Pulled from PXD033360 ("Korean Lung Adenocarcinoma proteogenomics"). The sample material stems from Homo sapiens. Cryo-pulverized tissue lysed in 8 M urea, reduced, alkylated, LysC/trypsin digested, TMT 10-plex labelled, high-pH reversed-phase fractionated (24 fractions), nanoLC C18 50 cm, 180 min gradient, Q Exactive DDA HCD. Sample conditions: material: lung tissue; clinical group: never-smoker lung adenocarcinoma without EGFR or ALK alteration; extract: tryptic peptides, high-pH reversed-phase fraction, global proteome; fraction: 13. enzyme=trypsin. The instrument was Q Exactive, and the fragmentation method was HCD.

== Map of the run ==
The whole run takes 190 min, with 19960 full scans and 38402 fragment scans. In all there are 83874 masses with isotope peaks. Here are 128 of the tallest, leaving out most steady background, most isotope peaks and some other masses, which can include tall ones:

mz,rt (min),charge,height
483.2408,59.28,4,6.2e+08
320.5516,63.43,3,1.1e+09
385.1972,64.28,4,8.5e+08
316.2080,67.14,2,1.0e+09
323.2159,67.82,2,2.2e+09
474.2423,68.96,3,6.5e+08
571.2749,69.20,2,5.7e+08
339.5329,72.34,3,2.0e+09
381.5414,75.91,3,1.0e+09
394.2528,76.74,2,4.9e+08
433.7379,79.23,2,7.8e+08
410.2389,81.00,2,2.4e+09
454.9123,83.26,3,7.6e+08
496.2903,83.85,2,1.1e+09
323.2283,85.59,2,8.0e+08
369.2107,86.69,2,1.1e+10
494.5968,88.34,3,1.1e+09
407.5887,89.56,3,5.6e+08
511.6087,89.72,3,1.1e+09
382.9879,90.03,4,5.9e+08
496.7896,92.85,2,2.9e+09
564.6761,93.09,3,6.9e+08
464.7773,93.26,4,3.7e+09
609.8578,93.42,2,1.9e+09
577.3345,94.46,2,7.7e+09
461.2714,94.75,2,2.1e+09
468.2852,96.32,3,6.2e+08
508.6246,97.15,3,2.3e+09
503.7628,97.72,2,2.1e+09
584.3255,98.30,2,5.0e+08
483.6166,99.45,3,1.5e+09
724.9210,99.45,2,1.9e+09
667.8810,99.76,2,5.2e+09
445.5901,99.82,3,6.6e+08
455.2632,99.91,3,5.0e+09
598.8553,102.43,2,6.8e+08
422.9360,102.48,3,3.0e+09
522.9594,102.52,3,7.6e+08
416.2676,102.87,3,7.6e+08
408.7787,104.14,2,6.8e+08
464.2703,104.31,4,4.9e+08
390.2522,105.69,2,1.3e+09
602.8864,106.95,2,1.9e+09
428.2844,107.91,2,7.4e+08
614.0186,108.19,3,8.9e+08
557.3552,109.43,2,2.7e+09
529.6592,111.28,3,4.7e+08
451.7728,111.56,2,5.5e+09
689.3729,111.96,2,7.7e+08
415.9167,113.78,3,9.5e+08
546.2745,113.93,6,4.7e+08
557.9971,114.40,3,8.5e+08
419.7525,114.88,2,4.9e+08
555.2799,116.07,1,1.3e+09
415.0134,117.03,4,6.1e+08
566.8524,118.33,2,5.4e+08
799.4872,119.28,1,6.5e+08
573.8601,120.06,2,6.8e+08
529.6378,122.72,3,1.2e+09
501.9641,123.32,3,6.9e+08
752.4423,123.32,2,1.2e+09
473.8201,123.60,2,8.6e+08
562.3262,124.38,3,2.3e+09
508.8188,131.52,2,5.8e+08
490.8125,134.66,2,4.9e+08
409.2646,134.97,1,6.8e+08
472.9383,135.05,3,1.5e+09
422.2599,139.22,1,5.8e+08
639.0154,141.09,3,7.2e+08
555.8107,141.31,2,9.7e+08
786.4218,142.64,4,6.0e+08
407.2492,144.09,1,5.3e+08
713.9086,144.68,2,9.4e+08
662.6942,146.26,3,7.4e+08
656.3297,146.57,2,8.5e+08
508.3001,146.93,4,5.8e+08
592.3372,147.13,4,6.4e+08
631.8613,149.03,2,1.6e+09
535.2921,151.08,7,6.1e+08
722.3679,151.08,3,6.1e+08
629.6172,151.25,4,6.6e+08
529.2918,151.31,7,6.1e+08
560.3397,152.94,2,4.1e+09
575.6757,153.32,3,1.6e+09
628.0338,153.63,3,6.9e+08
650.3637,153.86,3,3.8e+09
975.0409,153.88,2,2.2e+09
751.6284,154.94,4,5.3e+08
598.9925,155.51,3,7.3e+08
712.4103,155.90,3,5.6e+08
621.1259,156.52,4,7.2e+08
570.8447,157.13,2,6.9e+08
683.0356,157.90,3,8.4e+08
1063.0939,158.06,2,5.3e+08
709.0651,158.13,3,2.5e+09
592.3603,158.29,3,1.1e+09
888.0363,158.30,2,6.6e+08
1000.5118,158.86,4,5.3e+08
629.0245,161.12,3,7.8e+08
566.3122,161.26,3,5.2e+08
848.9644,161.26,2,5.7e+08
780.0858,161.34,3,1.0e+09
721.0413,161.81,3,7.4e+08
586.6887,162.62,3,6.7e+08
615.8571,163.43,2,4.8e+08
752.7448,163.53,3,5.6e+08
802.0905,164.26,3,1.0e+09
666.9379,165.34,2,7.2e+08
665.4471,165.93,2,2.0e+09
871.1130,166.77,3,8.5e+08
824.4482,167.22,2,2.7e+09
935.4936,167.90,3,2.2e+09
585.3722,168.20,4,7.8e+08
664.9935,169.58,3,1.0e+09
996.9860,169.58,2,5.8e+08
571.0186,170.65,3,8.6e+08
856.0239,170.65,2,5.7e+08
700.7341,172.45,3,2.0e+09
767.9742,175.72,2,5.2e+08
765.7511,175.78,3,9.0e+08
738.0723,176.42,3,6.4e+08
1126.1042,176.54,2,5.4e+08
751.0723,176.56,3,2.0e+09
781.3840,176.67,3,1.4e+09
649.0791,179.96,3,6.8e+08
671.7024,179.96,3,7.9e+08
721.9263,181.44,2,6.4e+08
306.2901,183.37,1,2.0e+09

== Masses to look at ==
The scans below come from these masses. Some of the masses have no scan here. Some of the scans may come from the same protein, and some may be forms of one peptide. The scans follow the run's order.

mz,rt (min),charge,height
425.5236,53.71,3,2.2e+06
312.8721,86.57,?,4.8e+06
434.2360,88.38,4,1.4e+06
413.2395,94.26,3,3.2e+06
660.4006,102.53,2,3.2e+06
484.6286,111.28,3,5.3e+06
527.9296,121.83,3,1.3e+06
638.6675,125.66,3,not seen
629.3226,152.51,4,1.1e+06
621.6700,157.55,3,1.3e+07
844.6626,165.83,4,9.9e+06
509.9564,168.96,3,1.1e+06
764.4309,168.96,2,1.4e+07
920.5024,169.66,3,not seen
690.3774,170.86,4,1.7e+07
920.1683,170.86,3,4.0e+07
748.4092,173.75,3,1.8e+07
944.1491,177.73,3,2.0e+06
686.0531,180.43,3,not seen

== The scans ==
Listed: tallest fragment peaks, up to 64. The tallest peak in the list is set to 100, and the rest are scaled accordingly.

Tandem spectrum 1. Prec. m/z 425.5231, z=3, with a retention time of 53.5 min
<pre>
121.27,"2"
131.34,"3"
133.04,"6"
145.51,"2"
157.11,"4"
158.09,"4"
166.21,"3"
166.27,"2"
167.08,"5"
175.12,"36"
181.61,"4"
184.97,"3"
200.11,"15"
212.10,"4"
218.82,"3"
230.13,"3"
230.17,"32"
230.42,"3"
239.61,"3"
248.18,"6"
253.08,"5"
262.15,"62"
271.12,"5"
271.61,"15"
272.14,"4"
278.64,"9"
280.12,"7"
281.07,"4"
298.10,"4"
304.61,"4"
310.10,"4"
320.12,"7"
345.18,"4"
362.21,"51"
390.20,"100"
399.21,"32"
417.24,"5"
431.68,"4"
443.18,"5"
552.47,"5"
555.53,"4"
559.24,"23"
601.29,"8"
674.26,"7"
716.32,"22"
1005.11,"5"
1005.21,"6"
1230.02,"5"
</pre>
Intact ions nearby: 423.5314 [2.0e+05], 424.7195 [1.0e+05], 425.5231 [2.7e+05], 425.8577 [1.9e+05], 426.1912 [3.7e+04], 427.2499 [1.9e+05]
Peptide matches: {"(+229.16)-C(+57.02)PNDC(+57.02)HSR": "very high"}
Protein: Tenascin (TNC, P24821)
Interpreted peaks:
mz,ion
133.04,immonium C(cam)
157.11,y1-H2O
158.09,y1-NH3
175.12,y1
200.11,y3++
212.10,internal PN
230.17,tag ion
262.15,y2
271.12,y4-H2O++
271.61,y4-NH3++
280.12,y4++
298.10,internal C(+57.02)H
362.21,a1
390.20,b1
399.21,y3
443.18,y7++
559.24,y4
601.29,b3
674.26,y5
716.32,b4

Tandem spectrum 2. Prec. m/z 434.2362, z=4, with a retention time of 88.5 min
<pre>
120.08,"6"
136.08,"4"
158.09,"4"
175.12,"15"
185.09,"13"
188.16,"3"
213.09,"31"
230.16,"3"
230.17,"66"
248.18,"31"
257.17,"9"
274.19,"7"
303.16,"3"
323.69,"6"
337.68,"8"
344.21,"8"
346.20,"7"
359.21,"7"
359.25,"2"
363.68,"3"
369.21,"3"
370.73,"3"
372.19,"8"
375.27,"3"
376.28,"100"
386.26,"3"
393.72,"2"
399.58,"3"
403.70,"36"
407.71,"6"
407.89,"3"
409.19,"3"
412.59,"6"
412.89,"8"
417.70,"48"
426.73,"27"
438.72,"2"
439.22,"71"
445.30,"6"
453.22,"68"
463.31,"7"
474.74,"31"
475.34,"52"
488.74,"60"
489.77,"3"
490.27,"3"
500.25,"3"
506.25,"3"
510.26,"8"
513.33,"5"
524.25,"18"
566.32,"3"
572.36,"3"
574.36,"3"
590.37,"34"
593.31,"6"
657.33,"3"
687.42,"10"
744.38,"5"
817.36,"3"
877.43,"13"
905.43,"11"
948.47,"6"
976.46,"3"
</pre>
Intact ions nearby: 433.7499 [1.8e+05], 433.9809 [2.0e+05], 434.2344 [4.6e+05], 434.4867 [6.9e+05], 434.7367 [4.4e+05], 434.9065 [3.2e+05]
Peptide matches: {"(+229.16)-RAC(+57.02)GC(+57.02)AAAPDVK(+229.16)": "very high"}
Protein: Tenascin (TNC, P24821)
Interpreted peaks:
mz,ion
185.09,internal PD-CO
213.09,internal PD
230.17,tag ion
337.68,b4++
344.21,y4++
359.25,y1-NH3
376.28,y1
409.19,b5-NH3++
417.70,b5++
453.22,b6++
475.34,y2
488.74,b7++
524.25,b8++
572.36,y3-H2O
590.37,y3
657.33,b4-NH3
687.42,y4
817.36,b5-NH3
877.43,a6
905.43,b6
948.47,a7
976.46,b7

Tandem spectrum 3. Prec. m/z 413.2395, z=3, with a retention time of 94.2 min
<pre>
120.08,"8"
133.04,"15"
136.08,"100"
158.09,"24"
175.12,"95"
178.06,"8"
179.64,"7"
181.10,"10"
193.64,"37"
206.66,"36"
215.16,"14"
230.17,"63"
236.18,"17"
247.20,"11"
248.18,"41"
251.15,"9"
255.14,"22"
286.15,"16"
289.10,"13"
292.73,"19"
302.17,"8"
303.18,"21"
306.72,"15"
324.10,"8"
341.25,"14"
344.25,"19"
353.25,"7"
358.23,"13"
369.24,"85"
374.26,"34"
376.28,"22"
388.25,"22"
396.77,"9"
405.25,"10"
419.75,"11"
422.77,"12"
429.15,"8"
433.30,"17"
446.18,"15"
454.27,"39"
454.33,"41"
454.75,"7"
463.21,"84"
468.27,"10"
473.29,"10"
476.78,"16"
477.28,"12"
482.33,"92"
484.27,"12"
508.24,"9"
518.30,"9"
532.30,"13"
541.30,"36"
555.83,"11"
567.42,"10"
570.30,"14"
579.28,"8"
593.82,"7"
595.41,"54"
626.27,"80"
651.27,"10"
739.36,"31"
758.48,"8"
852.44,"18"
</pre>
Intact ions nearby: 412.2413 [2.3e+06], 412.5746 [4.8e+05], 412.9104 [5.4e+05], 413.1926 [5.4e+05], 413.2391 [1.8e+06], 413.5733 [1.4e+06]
Peptide matches: {"(+229.16)-RLLYC(+57.02)QR": "very high"}
Protein: Matrix metalloproteinase-14 (MMP14, P50281)
Interpreted peaks:
mz,ion
133.04,immonium C(cam)
136.08,immonium Y
158.09,y1-NH3
175.12,y1
193.64,b1++
230.17,tag ion
286.15,y2-NH3
289.10,internal C(+57.02)Q
303.18,y2
306.72,b3++
324.10,internal YC(+57.02)
388.25,b4++
446.18,y3-NH3
463.21,y3
468.27,b5++
482.33,b2-NH3
532.30,b6++
595.41,b3-NH3
626.27,y4
739.36,y5
758.48,b4-NH3
852.44,y6

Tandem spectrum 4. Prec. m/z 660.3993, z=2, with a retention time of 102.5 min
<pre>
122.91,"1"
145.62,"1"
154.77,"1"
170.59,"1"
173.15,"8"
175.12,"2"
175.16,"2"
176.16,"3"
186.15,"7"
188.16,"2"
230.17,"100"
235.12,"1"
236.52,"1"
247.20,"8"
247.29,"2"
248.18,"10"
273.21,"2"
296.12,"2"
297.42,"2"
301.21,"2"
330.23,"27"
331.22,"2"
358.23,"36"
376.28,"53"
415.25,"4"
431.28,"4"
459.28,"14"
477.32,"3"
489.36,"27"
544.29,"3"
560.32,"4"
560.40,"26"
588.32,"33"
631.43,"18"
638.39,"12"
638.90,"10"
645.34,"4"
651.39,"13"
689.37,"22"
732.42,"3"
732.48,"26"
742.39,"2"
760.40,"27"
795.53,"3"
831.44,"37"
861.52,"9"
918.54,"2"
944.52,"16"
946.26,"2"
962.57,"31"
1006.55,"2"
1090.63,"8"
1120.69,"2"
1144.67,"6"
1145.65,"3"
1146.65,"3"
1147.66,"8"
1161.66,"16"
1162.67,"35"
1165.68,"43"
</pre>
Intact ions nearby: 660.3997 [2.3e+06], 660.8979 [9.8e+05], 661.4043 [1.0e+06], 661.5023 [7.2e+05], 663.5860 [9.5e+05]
Peptide matches: {"(+229.16)-QTETAALK(+229.16)": "very high"}
Protein: DNA mismatch repair protein Msh3 (MSH3, P20585)
Interpreted peaks:
mz,ion
230.17,tag ion
330.23,a1
358.23,b1
376.28,y1
431.28,a2
459.28,b2
489.36,y2
560.32,a3
560.40,y3
588.32,b3
631.43,y4
651.39,precursor-H2O++
689.37,b4
732.48,y5
742.39,b5-H2O
760.40,b5
831.44,b6
861.52,y6
944.52,b7
962.57,y7

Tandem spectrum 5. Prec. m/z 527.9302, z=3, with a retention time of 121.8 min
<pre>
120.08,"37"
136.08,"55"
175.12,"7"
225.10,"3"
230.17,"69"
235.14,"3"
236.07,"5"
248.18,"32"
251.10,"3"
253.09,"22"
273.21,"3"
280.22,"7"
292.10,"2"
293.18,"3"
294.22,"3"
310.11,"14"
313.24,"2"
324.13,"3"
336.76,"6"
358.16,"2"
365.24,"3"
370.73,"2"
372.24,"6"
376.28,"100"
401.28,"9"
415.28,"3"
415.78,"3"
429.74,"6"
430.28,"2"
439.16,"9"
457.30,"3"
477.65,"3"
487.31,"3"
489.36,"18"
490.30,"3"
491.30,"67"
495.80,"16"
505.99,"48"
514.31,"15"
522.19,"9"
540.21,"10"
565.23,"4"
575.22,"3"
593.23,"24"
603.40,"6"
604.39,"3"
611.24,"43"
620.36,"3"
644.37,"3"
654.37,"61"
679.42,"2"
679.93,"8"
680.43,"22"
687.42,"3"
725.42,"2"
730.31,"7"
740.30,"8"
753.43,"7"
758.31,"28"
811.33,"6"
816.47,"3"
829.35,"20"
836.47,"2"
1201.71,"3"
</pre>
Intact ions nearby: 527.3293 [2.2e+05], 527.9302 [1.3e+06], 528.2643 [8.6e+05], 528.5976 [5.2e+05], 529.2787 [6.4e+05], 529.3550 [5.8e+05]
Peptide matches: {"DHGETAFAVYDK(+229.16)": "very high"}
Protein: Tenascin (TNC, P24821)
Interpreted peaks:
mz,ion
120.08,immonium F
136.08,immonium Y
225.10,a2
230.17,tag ion
253.09,b2
292.10,b3-H2O
310.11,b3
324.13,internal HGE
376.28,y1
439.16,b4
491.30,y2
522.19,b5-H2O
540.21,b5
593.23,b6-H2O
611.24,b6
654.37,y3
730.31,a7
740.30,b7-H2O
753.43,y4
758.31,b7
811.33,b8-H2O
829.35,b8

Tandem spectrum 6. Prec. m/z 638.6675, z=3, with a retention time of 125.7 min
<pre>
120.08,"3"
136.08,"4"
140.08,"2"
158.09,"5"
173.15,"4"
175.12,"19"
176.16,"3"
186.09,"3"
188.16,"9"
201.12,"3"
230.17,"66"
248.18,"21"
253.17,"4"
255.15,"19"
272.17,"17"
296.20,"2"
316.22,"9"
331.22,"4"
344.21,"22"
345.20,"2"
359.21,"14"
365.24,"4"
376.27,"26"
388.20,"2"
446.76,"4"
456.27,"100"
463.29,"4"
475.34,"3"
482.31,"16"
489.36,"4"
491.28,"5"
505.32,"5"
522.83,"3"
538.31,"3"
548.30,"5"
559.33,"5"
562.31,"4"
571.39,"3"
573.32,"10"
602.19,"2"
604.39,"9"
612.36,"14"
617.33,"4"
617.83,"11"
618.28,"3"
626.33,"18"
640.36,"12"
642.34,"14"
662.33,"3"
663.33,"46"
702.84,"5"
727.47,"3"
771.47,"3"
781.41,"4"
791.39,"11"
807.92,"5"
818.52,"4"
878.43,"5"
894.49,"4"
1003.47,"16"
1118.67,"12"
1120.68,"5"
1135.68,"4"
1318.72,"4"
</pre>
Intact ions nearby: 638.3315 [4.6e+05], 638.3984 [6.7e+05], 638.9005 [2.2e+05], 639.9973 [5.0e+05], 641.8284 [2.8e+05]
Peptide matches: {"(+229.16)-NFGDQPDIRC(+57.02)PIPR": "very high"}
Protein: Splicing factor 3B subunit 3 (SF3B3, Q15393)
Interpreted peaks:
mz,ion
120.08,immonium F
158.09,y1-NH3
175.12,y1
230.17,tag ion
255.15,y2-NH3
272.17,y2
316.22,a1
344.21,b1
456.27,y7++
463.29,a2
482.31,y4
491.28,b2
548.30,b3
562.31,y9++
617.33,y10-H2O++
617.83,y10-NH3++
626.33,y10++
642.34,y5
663.33,b4
781.41,y6-NH3
791.39,b5
894.49,y7-NH3
1003.47,b7

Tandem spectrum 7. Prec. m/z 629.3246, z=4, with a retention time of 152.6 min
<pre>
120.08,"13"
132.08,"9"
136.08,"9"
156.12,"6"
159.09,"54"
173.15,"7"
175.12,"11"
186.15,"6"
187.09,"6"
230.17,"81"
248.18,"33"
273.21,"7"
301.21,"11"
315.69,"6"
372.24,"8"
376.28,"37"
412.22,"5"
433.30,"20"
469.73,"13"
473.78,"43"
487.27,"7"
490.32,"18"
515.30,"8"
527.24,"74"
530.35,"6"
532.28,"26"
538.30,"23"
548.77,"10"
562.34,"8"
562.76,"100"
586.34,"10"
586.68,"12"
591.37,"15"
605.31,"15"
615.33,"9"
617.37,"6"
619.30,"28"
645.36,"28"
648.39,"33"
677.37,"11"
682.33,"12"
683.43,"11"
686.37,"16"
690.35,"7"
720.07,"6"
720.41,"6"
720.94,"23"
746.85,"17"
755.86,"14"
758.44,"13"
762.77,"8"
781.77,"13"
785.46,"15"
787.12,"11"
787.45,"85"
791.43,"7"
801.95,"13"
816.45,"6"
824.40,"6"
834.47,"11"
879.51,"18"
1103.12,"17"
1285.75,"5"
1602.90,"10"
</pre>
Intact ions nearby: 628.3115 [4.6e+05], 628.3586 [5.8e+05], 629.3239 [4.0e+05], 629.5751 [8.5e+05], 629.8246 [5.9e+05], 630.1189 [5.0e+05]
Peptide matches: {"(+229.16)-QEQAHDDAIWSVAWGTNK(+229.16)": "very high"}
Protein: Superkiller complex protein 8 (SKIC8, Q9GZS3)
Interpreted peaks:
mz,ion
159.09,immonium W
230.17,tag ion
315.69,y4-H2O++
376.28,y1
412.22,b5++
469.73,b6++
487.27,b2
490.32,y2
527.24,b7++
562.76,b8++
591.37,y3
615.33,b3
619.30,b9++
648.39,y4
686.37,b4
746.85,b11-H2O++
755.86,b11++
816.45,y5-H2O
834.47,y5

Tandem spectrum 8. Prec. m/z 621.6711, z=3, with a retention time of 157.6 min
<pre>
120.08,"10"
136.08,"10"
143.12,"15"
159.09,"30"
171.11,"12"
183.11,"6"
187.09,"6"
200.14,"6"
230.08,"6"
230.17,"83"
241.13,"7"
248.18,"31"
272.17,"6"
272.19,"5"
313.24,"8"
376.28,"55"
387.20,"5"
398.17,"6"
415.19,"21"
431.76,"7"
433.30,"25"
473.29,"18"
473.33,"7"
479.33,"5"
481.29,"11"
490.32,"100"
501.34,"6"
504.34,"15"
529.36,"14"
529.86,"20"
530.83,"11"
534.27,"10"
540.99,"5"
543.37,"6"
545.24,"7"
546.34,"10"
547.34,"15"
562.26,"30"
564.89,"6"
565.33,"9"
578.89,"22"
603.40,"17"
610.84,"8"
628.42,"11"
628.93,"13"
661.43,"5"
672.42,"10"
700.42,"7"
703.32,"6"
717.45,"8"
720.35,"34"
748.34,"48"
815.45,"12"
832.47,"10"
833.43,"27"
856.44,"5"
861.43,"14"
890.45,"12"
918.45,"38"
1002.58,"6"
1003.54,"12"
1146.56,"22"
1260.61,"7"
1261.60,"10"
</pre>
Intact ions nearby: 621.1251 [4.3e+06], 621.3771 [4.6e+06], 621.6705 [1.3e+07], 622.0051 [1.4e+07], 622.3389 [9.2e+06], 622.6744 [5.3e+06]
Peptide matches: {"REEFWLGLDNLNK(+229.16)": "very high"}
Protein: Tenascin (TNC, P24821)
Interpreted peaks:
mz,ion
120.08,immonium F
143.12,internal LG-CO
159.09,immonium W
171.11,internal LG
230.08,internal DN
230.17,tag ion
376.28,y1
387.20,a3
398.17,b3-NH3
415.19,b3
473.29,y2-NH3
490.32,y2
534.27,a4
545.24,b4-NH3
562.26,b4
603.40,y3
700.42,y4-NH3
717.45,y4
720.35,a5
748.34,b5
815.45,y5-NH3
832.47,y5
833.43,a6
861.43,b6
890.45,a7
918.45,b7
1002.58,y7
1146.56,b9
1260.61,b10
1261.60,b10 iso1

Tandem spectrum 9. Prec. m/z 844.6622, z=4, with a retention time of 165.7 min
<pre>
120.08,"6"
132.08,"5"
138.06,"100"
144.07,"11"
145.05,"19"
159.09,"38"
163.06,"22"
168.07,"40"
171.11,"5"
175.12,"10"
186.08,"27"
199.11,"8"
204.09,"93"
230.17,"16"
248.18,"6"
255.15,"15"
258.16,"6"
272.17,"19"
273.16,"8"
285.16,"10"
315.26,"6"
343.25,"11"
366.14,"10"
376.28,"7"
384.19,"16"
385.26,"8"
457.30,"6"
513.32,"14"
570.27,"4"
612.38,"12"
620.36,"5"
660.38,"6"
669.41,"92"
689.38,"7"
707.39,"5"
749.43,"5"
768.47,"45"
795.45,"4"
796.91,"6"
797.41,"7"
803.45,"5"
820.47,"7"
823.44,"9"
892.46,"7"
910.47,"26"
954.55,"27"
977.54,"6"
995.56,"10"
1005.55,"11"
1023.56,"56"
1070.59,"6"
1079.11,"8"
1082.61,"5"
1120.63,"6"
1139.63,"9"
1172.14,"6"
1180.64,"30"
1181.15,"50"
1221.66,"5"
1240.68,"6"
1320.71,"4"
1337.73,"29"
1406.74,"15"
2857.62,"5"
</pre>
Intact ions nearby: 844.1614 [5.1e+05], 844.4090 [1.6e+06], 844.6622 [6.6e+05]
Peptide matches: {"(+229.16)-LN(+1216.42)YSLPTGQWVGVQLPR picked at isotope +2": "high"}
Protein: Tenascin (TNC, P24821)
Interpreted peaks:
mz,ion
138.06,HexNAc fragment oxonium
144.07,HexNAc fragment oxonium
159.09,immonium W
168.07,HexNAc-2H2O oxonium
171.11,internal PT-CO
175.12,y1
186.08,HexNAc-H2O oxonium
199.11,internal PT
204.09,HexNAc oxonium
230.17,tag ion
255.15,y2-NH3
272.17,y2
285.16,internal GVQ
315.26,a1
343.25,b1
366.14,HexHexNAc oxonium
384.19,internal PTGQ
385.26,y3
457.30,b2
513.32,y4
570.27,internal PTGQW
612.38,y5
620.36,b3
669.41,y6
689.38,b4-H2O
707.39,b4
768.47,y7
803.45,b5-NH3
820.47,b5
954.55,y8
1079.11,Y0++
1082.61,y9
1139.63,y10
1180.64,Y1++
1181.15,Y1++ iso1
1240.68,y11
1320.71,y12-NH3
1337.73,y12

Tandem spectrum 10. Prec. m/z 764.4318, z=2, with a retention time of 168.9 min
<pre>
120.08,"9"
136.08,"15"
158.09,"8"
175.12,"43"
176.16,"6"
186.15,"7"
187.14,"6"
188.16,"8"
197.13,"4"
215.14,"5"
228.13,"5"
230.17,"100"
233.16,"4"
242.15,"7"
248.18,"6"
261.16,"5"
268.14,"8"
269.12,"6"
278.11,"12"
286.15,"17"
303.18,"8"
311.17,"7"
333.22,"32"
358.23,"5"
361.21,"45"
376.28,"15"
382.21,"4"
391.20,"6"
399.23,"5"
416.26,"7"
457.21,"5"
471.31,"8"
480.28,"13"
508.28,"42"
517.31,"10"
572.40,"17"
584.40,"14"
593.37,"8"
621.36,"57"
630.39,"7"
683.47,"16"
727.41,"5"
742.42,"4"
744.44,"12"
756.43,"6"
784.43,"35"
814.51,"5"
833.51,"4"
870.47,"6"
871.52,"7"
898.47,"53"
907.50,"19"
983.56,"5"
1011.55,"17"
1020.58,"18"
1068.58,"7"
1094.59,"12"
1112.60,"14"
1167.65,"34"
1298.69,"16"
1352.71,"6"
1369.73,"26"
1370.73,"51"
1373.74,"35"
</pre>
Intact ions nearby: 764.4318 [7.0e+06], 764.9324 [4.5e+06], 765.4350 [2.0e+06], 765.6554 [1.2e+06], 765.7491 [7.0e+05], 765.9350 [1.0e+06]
Peptide matches: {"(+229.16)-MFLYNLTLQR": "very high"}
Protein: Splicing factor 3B subunit 3 (SF3B3, Q15393)
Interpreted peaks:
mz,ion
120.08,immonium F
136.08,immonium Y
158.09,y1-NH3
175.12,y1
187.14,internal LT-CO
197.13,internal LT-H2O
215.14,internal LT
228.13,internal NL
230.17,tag ion
233.16,internal FL-CO
242.15,internal LQ
261.16,internal FL
278.11,internal YN
286.15,y2-NH3
303.18,y2
333.22,a1
361.21,b1
391.20,internal LYN
399.23,y3-NH3
416.26,y3
480.28,a2
508.28,b2
517.31,y4
593.37,a3
621.36,b3
630.39,y5
727.41,y6-NH3
744.44,y6
756.43,a4
784.43,b4
870.47,a5
898.47,b5
907.50,y7
983.56,a6
1011.55,b6
1020.58,y8
1094.59,b7-H2O
1112.60,b7
1167.65,y9

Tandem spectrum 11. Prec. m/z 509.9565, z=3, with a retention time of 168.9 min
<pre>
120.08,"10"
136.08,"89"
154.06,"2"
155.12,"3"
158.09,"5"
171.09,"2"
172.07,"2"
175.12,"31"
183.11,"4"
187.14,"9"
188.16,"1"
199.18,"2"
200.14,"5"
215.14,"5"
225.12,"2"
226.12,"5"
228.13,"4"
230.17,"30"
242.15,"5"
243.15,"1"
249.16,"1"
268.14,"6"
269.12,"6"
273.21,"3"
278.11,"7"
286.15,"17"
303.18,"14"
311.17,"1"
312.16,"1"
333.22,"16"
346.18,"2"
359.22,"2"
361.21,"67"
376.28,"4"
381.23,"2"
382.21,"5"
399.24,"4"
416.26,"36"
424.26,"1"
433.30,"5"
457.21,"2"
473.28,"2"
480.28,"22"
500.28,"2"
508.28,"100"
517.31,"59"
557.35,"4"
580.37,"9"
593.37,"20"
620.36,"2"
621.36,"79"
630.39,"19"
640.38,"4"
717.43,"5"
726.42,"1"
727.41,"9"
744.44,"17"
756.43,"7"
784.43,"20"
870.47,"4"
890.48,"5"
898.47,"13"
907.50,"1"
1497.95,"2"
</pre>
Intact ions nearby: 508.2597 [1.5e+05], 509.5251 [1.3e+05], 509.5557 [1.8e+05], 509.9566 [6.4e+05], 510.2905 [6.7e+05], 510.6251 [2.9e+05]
The same neutral mass as scan 10, in a different charge state and at about the same time. Shared peaks include that scan's b5, y1, y2, y3, y4, y5, y6 and y7.
Peptide matches: {"(+229.16)-MFLYNLTLQR": "very high"}
Protein: Splicing factor 3B subunit 3 (SF3B3, Q15393)
Interpreted peaks:
mz,ion
120.08,immonium F
136.08,immonium Y
158.09,y1-NH3
175.12,y1
187.14,internal LT-CO
200.14,internal NL-CO
215.14,internal LT
228.13,internal NL
230.17,tag ion
242.15,internal LQ
278.11,internal YN
286.15,y2-NH3
303.18,y2
333.22,a1
361.21,b1
399.24,y3-NH3
416.26,y3
480.28,a2
500.28,y4-NH3
508.28,b2
517.31,y4
593.37,a3
621.36,b3
630.39,y5
726.42,y6-H2O
727.41,y6-NH3
744.44,y6
756.43,a4
784.43,b4
870.47,a5
890.48,y7-NH3
898.47,b5
907.50,y7

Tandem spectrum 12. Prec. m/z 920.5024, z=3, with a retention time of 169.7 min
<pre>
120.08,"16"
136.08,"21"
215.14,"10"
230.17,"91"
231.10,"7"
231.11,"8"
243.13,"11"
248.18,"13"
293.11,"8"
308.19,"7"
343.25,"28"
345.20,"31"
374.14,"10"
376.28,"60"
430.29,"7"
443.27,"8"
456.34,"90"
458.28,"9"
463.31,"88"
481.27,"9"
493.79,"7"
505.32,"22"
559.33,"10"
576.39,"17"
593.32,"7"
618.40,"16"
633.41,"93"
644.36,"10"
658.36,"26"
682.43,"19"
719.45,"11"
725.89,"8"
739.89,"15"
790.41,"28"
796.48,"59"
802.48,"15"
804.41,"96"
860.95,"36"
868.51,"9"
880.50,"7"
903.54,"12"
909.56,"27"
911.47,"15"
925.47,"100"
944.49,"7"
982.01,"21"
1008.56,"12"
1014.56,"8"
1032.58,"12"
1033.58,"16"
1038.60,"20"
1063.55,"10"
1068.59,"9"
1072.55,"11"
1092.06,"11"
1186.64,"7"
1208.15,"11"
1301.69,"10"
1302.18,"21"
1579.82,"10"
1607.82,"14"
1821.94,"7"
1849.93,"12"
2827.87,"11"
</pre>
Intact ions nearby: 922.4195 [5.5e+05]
Peptide matches: {"(+229.16)-DITGLREATEYEIELYGISK(+229.16) picked at isotope +1": "very high"}
Protein: Tenascin (TNC, P24821)
Interpreted peaks:
mz,ion
136.08,immonium Y
215.14,internal IT
230.17,tag ion
231.10,internal TE
243.13,internal EI
293.11,internal EY
345.20,b1
376.28,y1
430.29,a2
443.27,b6++
458.28,b2
463.31,y2
559.33,b3
576.39,y3
633.41,y4
658.36,b10++
739.89,b11++
796.48,y5
804.41,b12++
860.95,b13++
868.51,b6-NH3
909.56,y6
925.47,b14++
982.01,b15++
1038.60,y7
1063.55,b16++
1068.59,b8-NH3
1092.06,b17++
1579.82,a12
1607.82,b12
1821.94,a14
1849.93,b14

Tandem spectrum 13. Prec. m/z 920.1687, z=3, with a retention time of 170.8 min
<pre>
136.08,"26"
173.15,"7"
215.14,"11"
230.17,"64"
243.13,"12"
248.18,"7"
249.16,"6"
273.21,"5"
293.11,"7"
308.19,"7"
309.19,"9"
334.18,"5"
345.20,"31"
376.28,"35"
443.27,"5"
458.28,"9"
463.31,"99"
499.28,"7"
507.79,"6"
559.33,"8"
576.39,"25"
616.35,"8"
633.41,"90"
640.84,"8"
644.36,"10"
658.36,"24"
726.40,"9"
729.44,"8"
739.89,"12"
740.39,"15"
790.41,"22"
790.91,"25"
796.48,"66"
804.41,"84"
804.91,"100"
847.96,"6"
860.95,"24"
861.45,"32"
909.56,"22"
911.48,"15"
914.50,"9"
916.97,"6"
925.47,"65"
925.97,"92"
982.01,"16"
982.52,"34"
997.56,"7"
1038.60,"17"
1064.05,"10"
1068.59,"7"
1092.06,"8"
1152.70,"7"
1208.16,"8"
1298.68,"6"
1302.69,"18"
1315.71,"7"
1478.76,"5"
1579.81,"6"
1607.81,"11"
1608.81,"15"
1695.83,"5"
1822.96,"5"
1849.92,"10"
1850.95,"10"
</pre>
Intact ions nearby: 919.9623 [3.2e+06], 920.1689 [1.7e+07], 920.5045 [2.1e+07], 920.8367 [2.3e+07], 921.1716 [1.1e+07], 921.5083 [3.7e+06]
Peptide matches: {"(+229.16)-DITGLREATEYEIELYGISK(+229.16)": "very high"}
Protein: Tenascin (TNC, P24821)
Interpreted peaks:
mz,ion
136.08,immonium Y
215.14,internal IT
230.17,tag ion
243.13,internal EI
293.11,internal EY
334.18,internal LYG
345.20,b1
376.28,y1
443.27,b6++
458.28,b2
463.31,y2
499.28,b7-NH3++
507.79,b7++
559.33,b3
576.39,y3
616.35,b4
633.41,y4
658.36,b10++
729.44,b5
739.89,b11++
740.39,b11++ iso1
796.48,y5
804.41,b12++
804.91,b12++ iso1
860.95,b13++
861.45,b13++ iso1
909.56,y6
914.50,precursor-NH3+++
925.47,b14++
925.97,b14++ iso1
982.01,b15++
982.52,b15++ iso1
997.56,b7-NH3
1038.60,y7
1068.59,b8-NH3
1092.06,b17++
1298.68,b10-NH3
1315.71,b10
1478.76,b11
1579.81,a12
1607.81,b12
1608.81,b12 iso1

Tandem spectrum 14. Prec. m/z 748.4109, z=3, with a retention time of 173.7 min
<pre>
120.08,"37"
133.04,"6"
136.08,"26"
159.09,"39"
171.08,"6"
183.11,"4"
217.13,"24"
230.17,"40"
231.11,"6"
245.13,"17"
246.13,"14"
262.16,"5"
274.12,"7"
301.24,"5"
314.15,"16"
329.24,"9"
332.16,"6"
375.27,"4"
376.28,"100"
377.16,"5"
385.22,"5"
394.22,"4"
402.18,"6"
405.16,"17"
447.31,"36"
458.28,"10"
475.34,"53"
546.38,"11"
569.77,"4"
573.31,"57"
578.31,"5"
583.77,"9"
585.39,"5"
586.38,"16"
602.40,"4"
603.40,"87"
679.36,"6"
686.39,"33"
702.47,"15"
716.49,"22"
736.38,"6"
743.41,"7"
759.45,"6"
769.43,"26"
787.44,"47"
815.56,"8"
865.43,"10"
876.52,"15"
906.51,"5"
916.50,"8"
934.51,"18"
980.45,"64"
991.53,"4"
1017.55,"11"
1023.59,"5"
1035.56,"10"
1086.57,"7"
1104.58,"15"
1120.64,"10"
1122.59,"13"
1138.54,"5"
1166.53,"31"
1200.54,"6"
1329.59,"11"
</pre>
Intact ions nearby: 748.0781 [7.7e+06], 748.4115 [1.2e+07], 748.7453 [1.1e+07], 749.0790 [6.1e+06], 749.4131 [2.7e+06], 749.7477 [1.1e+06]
Peptide matches: {"(+229.16)-FSNTGEDWYVLVGVAK(+229.16)": "very high"}
Protein: Splicing factor 3B subunit 3 (SF3B3, Q15393)
Interpreted peaks:
mz,ion
120.08,immonium F
136.08,immonium Y
159.09,immonium W
230.17,tag ion
376.28,y1
447.31,y2
546.38,y3
578.31,b3
585.39,y4-H2O
586.38,y4-NH3
603.40,y4
679.36,b4
702.47,y5
736.38,b5
815.56,y6
865.43,b6
980.45,b7
1138.54,a8
1166.53,b8
1329.59,b9

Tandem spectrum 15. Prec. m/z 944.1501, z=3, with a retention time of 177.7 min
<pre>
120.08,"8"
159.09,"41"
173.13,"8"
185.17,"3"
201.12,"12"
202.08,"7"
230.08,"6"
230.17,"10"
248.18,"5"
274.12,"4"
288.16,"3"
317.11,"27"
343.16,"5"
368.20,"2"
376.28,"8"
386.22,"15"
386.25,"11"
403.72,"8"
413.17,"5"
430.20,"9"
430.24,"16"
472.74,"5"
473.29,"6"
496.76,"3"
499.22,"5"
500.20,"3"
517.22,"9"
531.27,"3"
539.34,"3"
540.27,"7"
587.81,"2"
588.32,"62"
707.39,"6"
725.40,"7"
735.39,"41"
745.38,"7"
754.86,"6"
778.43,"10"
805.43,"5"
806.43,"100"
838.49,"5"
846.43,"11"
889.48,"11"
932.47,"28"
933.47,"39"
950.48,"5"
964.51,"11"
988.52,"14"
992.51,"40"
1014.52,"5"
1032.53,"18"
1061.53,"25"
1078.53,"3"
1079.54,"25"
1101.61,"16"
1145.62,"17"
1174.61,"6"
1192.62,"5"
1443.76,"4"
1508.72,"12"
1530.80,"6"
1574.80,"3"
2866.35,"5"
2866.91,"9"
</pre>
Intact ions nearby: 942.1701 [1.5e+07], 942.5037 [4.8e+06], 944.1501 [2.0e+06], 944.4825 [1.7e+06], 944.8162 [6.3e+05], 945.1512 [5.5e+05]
Peptide matches: {"(+229.16)-GVSDFAWSLSNDILVSTSLDATM(+15.99)R": "high"}
Protein: WD repeat-containing protein 13 (WDR13, Q9H1Z4)
Interpreted peaks:
mz,ion
120.08,immonium F
159.09,immonium W
173.13,internal SL-CO
201.12,internal SL
202.08,internal SN
230.08,internal ND
230.17,tag ion
274.12,internal WS
288.16,internal SLS
317.11,internal SND
343.16,internal NDI
430.20,internal LSND
430.24,y4-CH4SO
473.29,b3
588.32,b4
707.39,a5
735.39,b5
745.38,y7-CH4SO
778.43,a6
806.43,b6
846.43,y8-CH4SO
933.47,y9-CH4SO
964.51,a7
992.51,b7
1032.53,y10-CH4SO
1061.53,b8-H2O
1078.53,y10-H2O
1079.54,b8
1145.62,y11-CH4SO
1174.61,b9-H2O
1192.62,b9
1508.72,b12
1574.80,y15-CH4SO

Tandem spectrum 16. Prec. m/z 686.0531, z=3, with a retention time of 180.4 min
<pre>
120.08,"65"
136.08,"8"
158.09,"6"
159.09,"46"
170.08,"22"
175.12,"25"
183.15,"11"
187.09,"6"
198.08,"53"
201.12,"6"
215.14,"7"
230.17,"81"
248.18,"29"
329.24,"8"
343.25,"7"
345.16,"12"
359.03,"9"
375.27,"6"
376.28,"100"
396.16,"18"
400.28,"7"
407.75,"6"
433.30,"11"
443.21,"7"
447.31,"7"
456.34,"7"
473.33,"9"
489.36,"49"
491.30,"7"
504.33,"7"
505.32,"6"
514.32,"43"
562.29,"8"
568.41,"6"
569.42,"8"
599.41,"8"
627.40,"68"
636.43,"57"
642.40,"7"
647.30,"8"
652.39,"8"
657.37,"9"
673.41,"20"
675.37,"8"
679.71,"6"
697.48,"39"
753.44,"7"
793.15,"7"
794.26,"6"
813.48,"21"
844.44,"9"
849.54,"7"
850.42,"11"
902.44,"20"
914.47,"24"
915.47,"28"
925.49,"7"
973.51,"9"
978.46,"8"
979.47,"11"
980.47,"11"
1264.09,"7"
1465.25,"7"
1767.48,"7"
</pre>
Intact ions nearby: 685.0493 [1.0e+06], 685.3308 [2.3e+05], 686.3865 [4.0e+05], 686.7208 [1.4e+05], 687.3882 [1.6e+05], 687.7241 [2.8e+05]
Peptide matches: {"(+229.16)-VANIWC(+57.02)SFNVFLK(+229.16)": "very high"}
Protein: Dolichyl pyrophosphate Man9GlcNAc2 alpha-1,3-glucosyltransferase (ALG6, Q9Y672)
Interpreted peaks:
mz,ion
120.08,immonium F
159.09,immonium W
230.17,tag ion
329.24,b1
376.28,y1
400.28,b2
489.36,y2
514.32,b3
599.41,a4
627.40,b4
636.43,y3
813.48,b5
849.54,y5
973.51,b6

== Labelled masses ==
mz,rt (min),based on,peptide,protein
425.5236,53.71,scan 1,(+229.16)-C(+57.02)PNDC(+57.02)HSR,TNC
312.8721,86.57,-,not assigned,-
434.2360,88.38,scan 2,(+229.16)-RAC(+57.02)GC(+57.02)AAAPDVK(+229.16),TNC
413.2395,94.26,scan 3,(+229.16)-RLLYC(+57.02)QR,MMP14
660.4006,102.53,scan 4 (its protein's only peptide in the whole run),(+229.16)-QTETAALK(+229.16),MSH3 (rests on one peptide)
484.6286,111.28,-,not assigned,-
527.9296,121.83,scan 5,DHGETAFAVYDK(+229.16),TNC
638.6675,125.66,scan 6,(+229.16)-NFGDQPDIRC(+57.02)PIPR,SF3B3
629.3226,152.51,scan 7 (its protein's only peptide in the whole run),(+229.16)-QEQAHDDAIWSVAWGTNK(+229.16),SKIC8 (rests on one peptide)
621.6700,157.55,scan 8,REEFWLGLDNLNK(+229.16),TNC
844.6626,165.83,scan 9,(+229.16)-LN(+1216.42)YSLPTGQWVGVQLPR picked at isotope +2,TNC
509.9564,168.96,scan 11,(+229.16)-MFLYNLTLQR,SF3B3
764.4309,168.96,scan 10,(+229.16)-MFLYNLTLQR,SF3B3
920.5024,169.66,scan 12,(+229.16)-DITGLREATEYEIELYGISK(+229.16) picked at isotope +1,TNC
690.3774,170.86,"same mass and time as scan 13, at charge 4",(+229.16)-DITGLREATEYEIELYGISK(+229.16),TNC
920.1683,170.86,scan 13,(+229.16)-DITGLREATEYEIELYGISK(+229.16),TNC
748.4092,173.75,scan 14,(+229.16)-FSNTGEDWYVLVGVAK(+229.16),SF3B3
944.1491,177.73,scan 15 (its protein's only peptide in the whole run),(+229.16)-GVSDFAWSLSNDILVSTSLDATM(+15.99)R,WDR13 (rests on one peptide)
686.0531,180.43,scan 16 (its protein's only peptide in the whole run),(+229.16)-VANIWC(+57.02)SFNVFLK(+229.16),ALG6 (rests on one peptide)

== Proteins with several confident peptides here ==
- Scans 1, 2, 5, 8, 9, 12 and 13: 6 peptides of Tenascin (TNC, P24821). These scans cover residues 109-120, 439-446, 1017-1033, 1676-1695, 2051-2063 and 2078-2089 of its 2201 residues.
- Scans 6, 10, 11 and 14: 3 peptides of Splicing factor 3B subunit 3 (SF3B3, Q15393). These scans cover residues 1-10, 260-273 and 896-911 of its 1217 residues.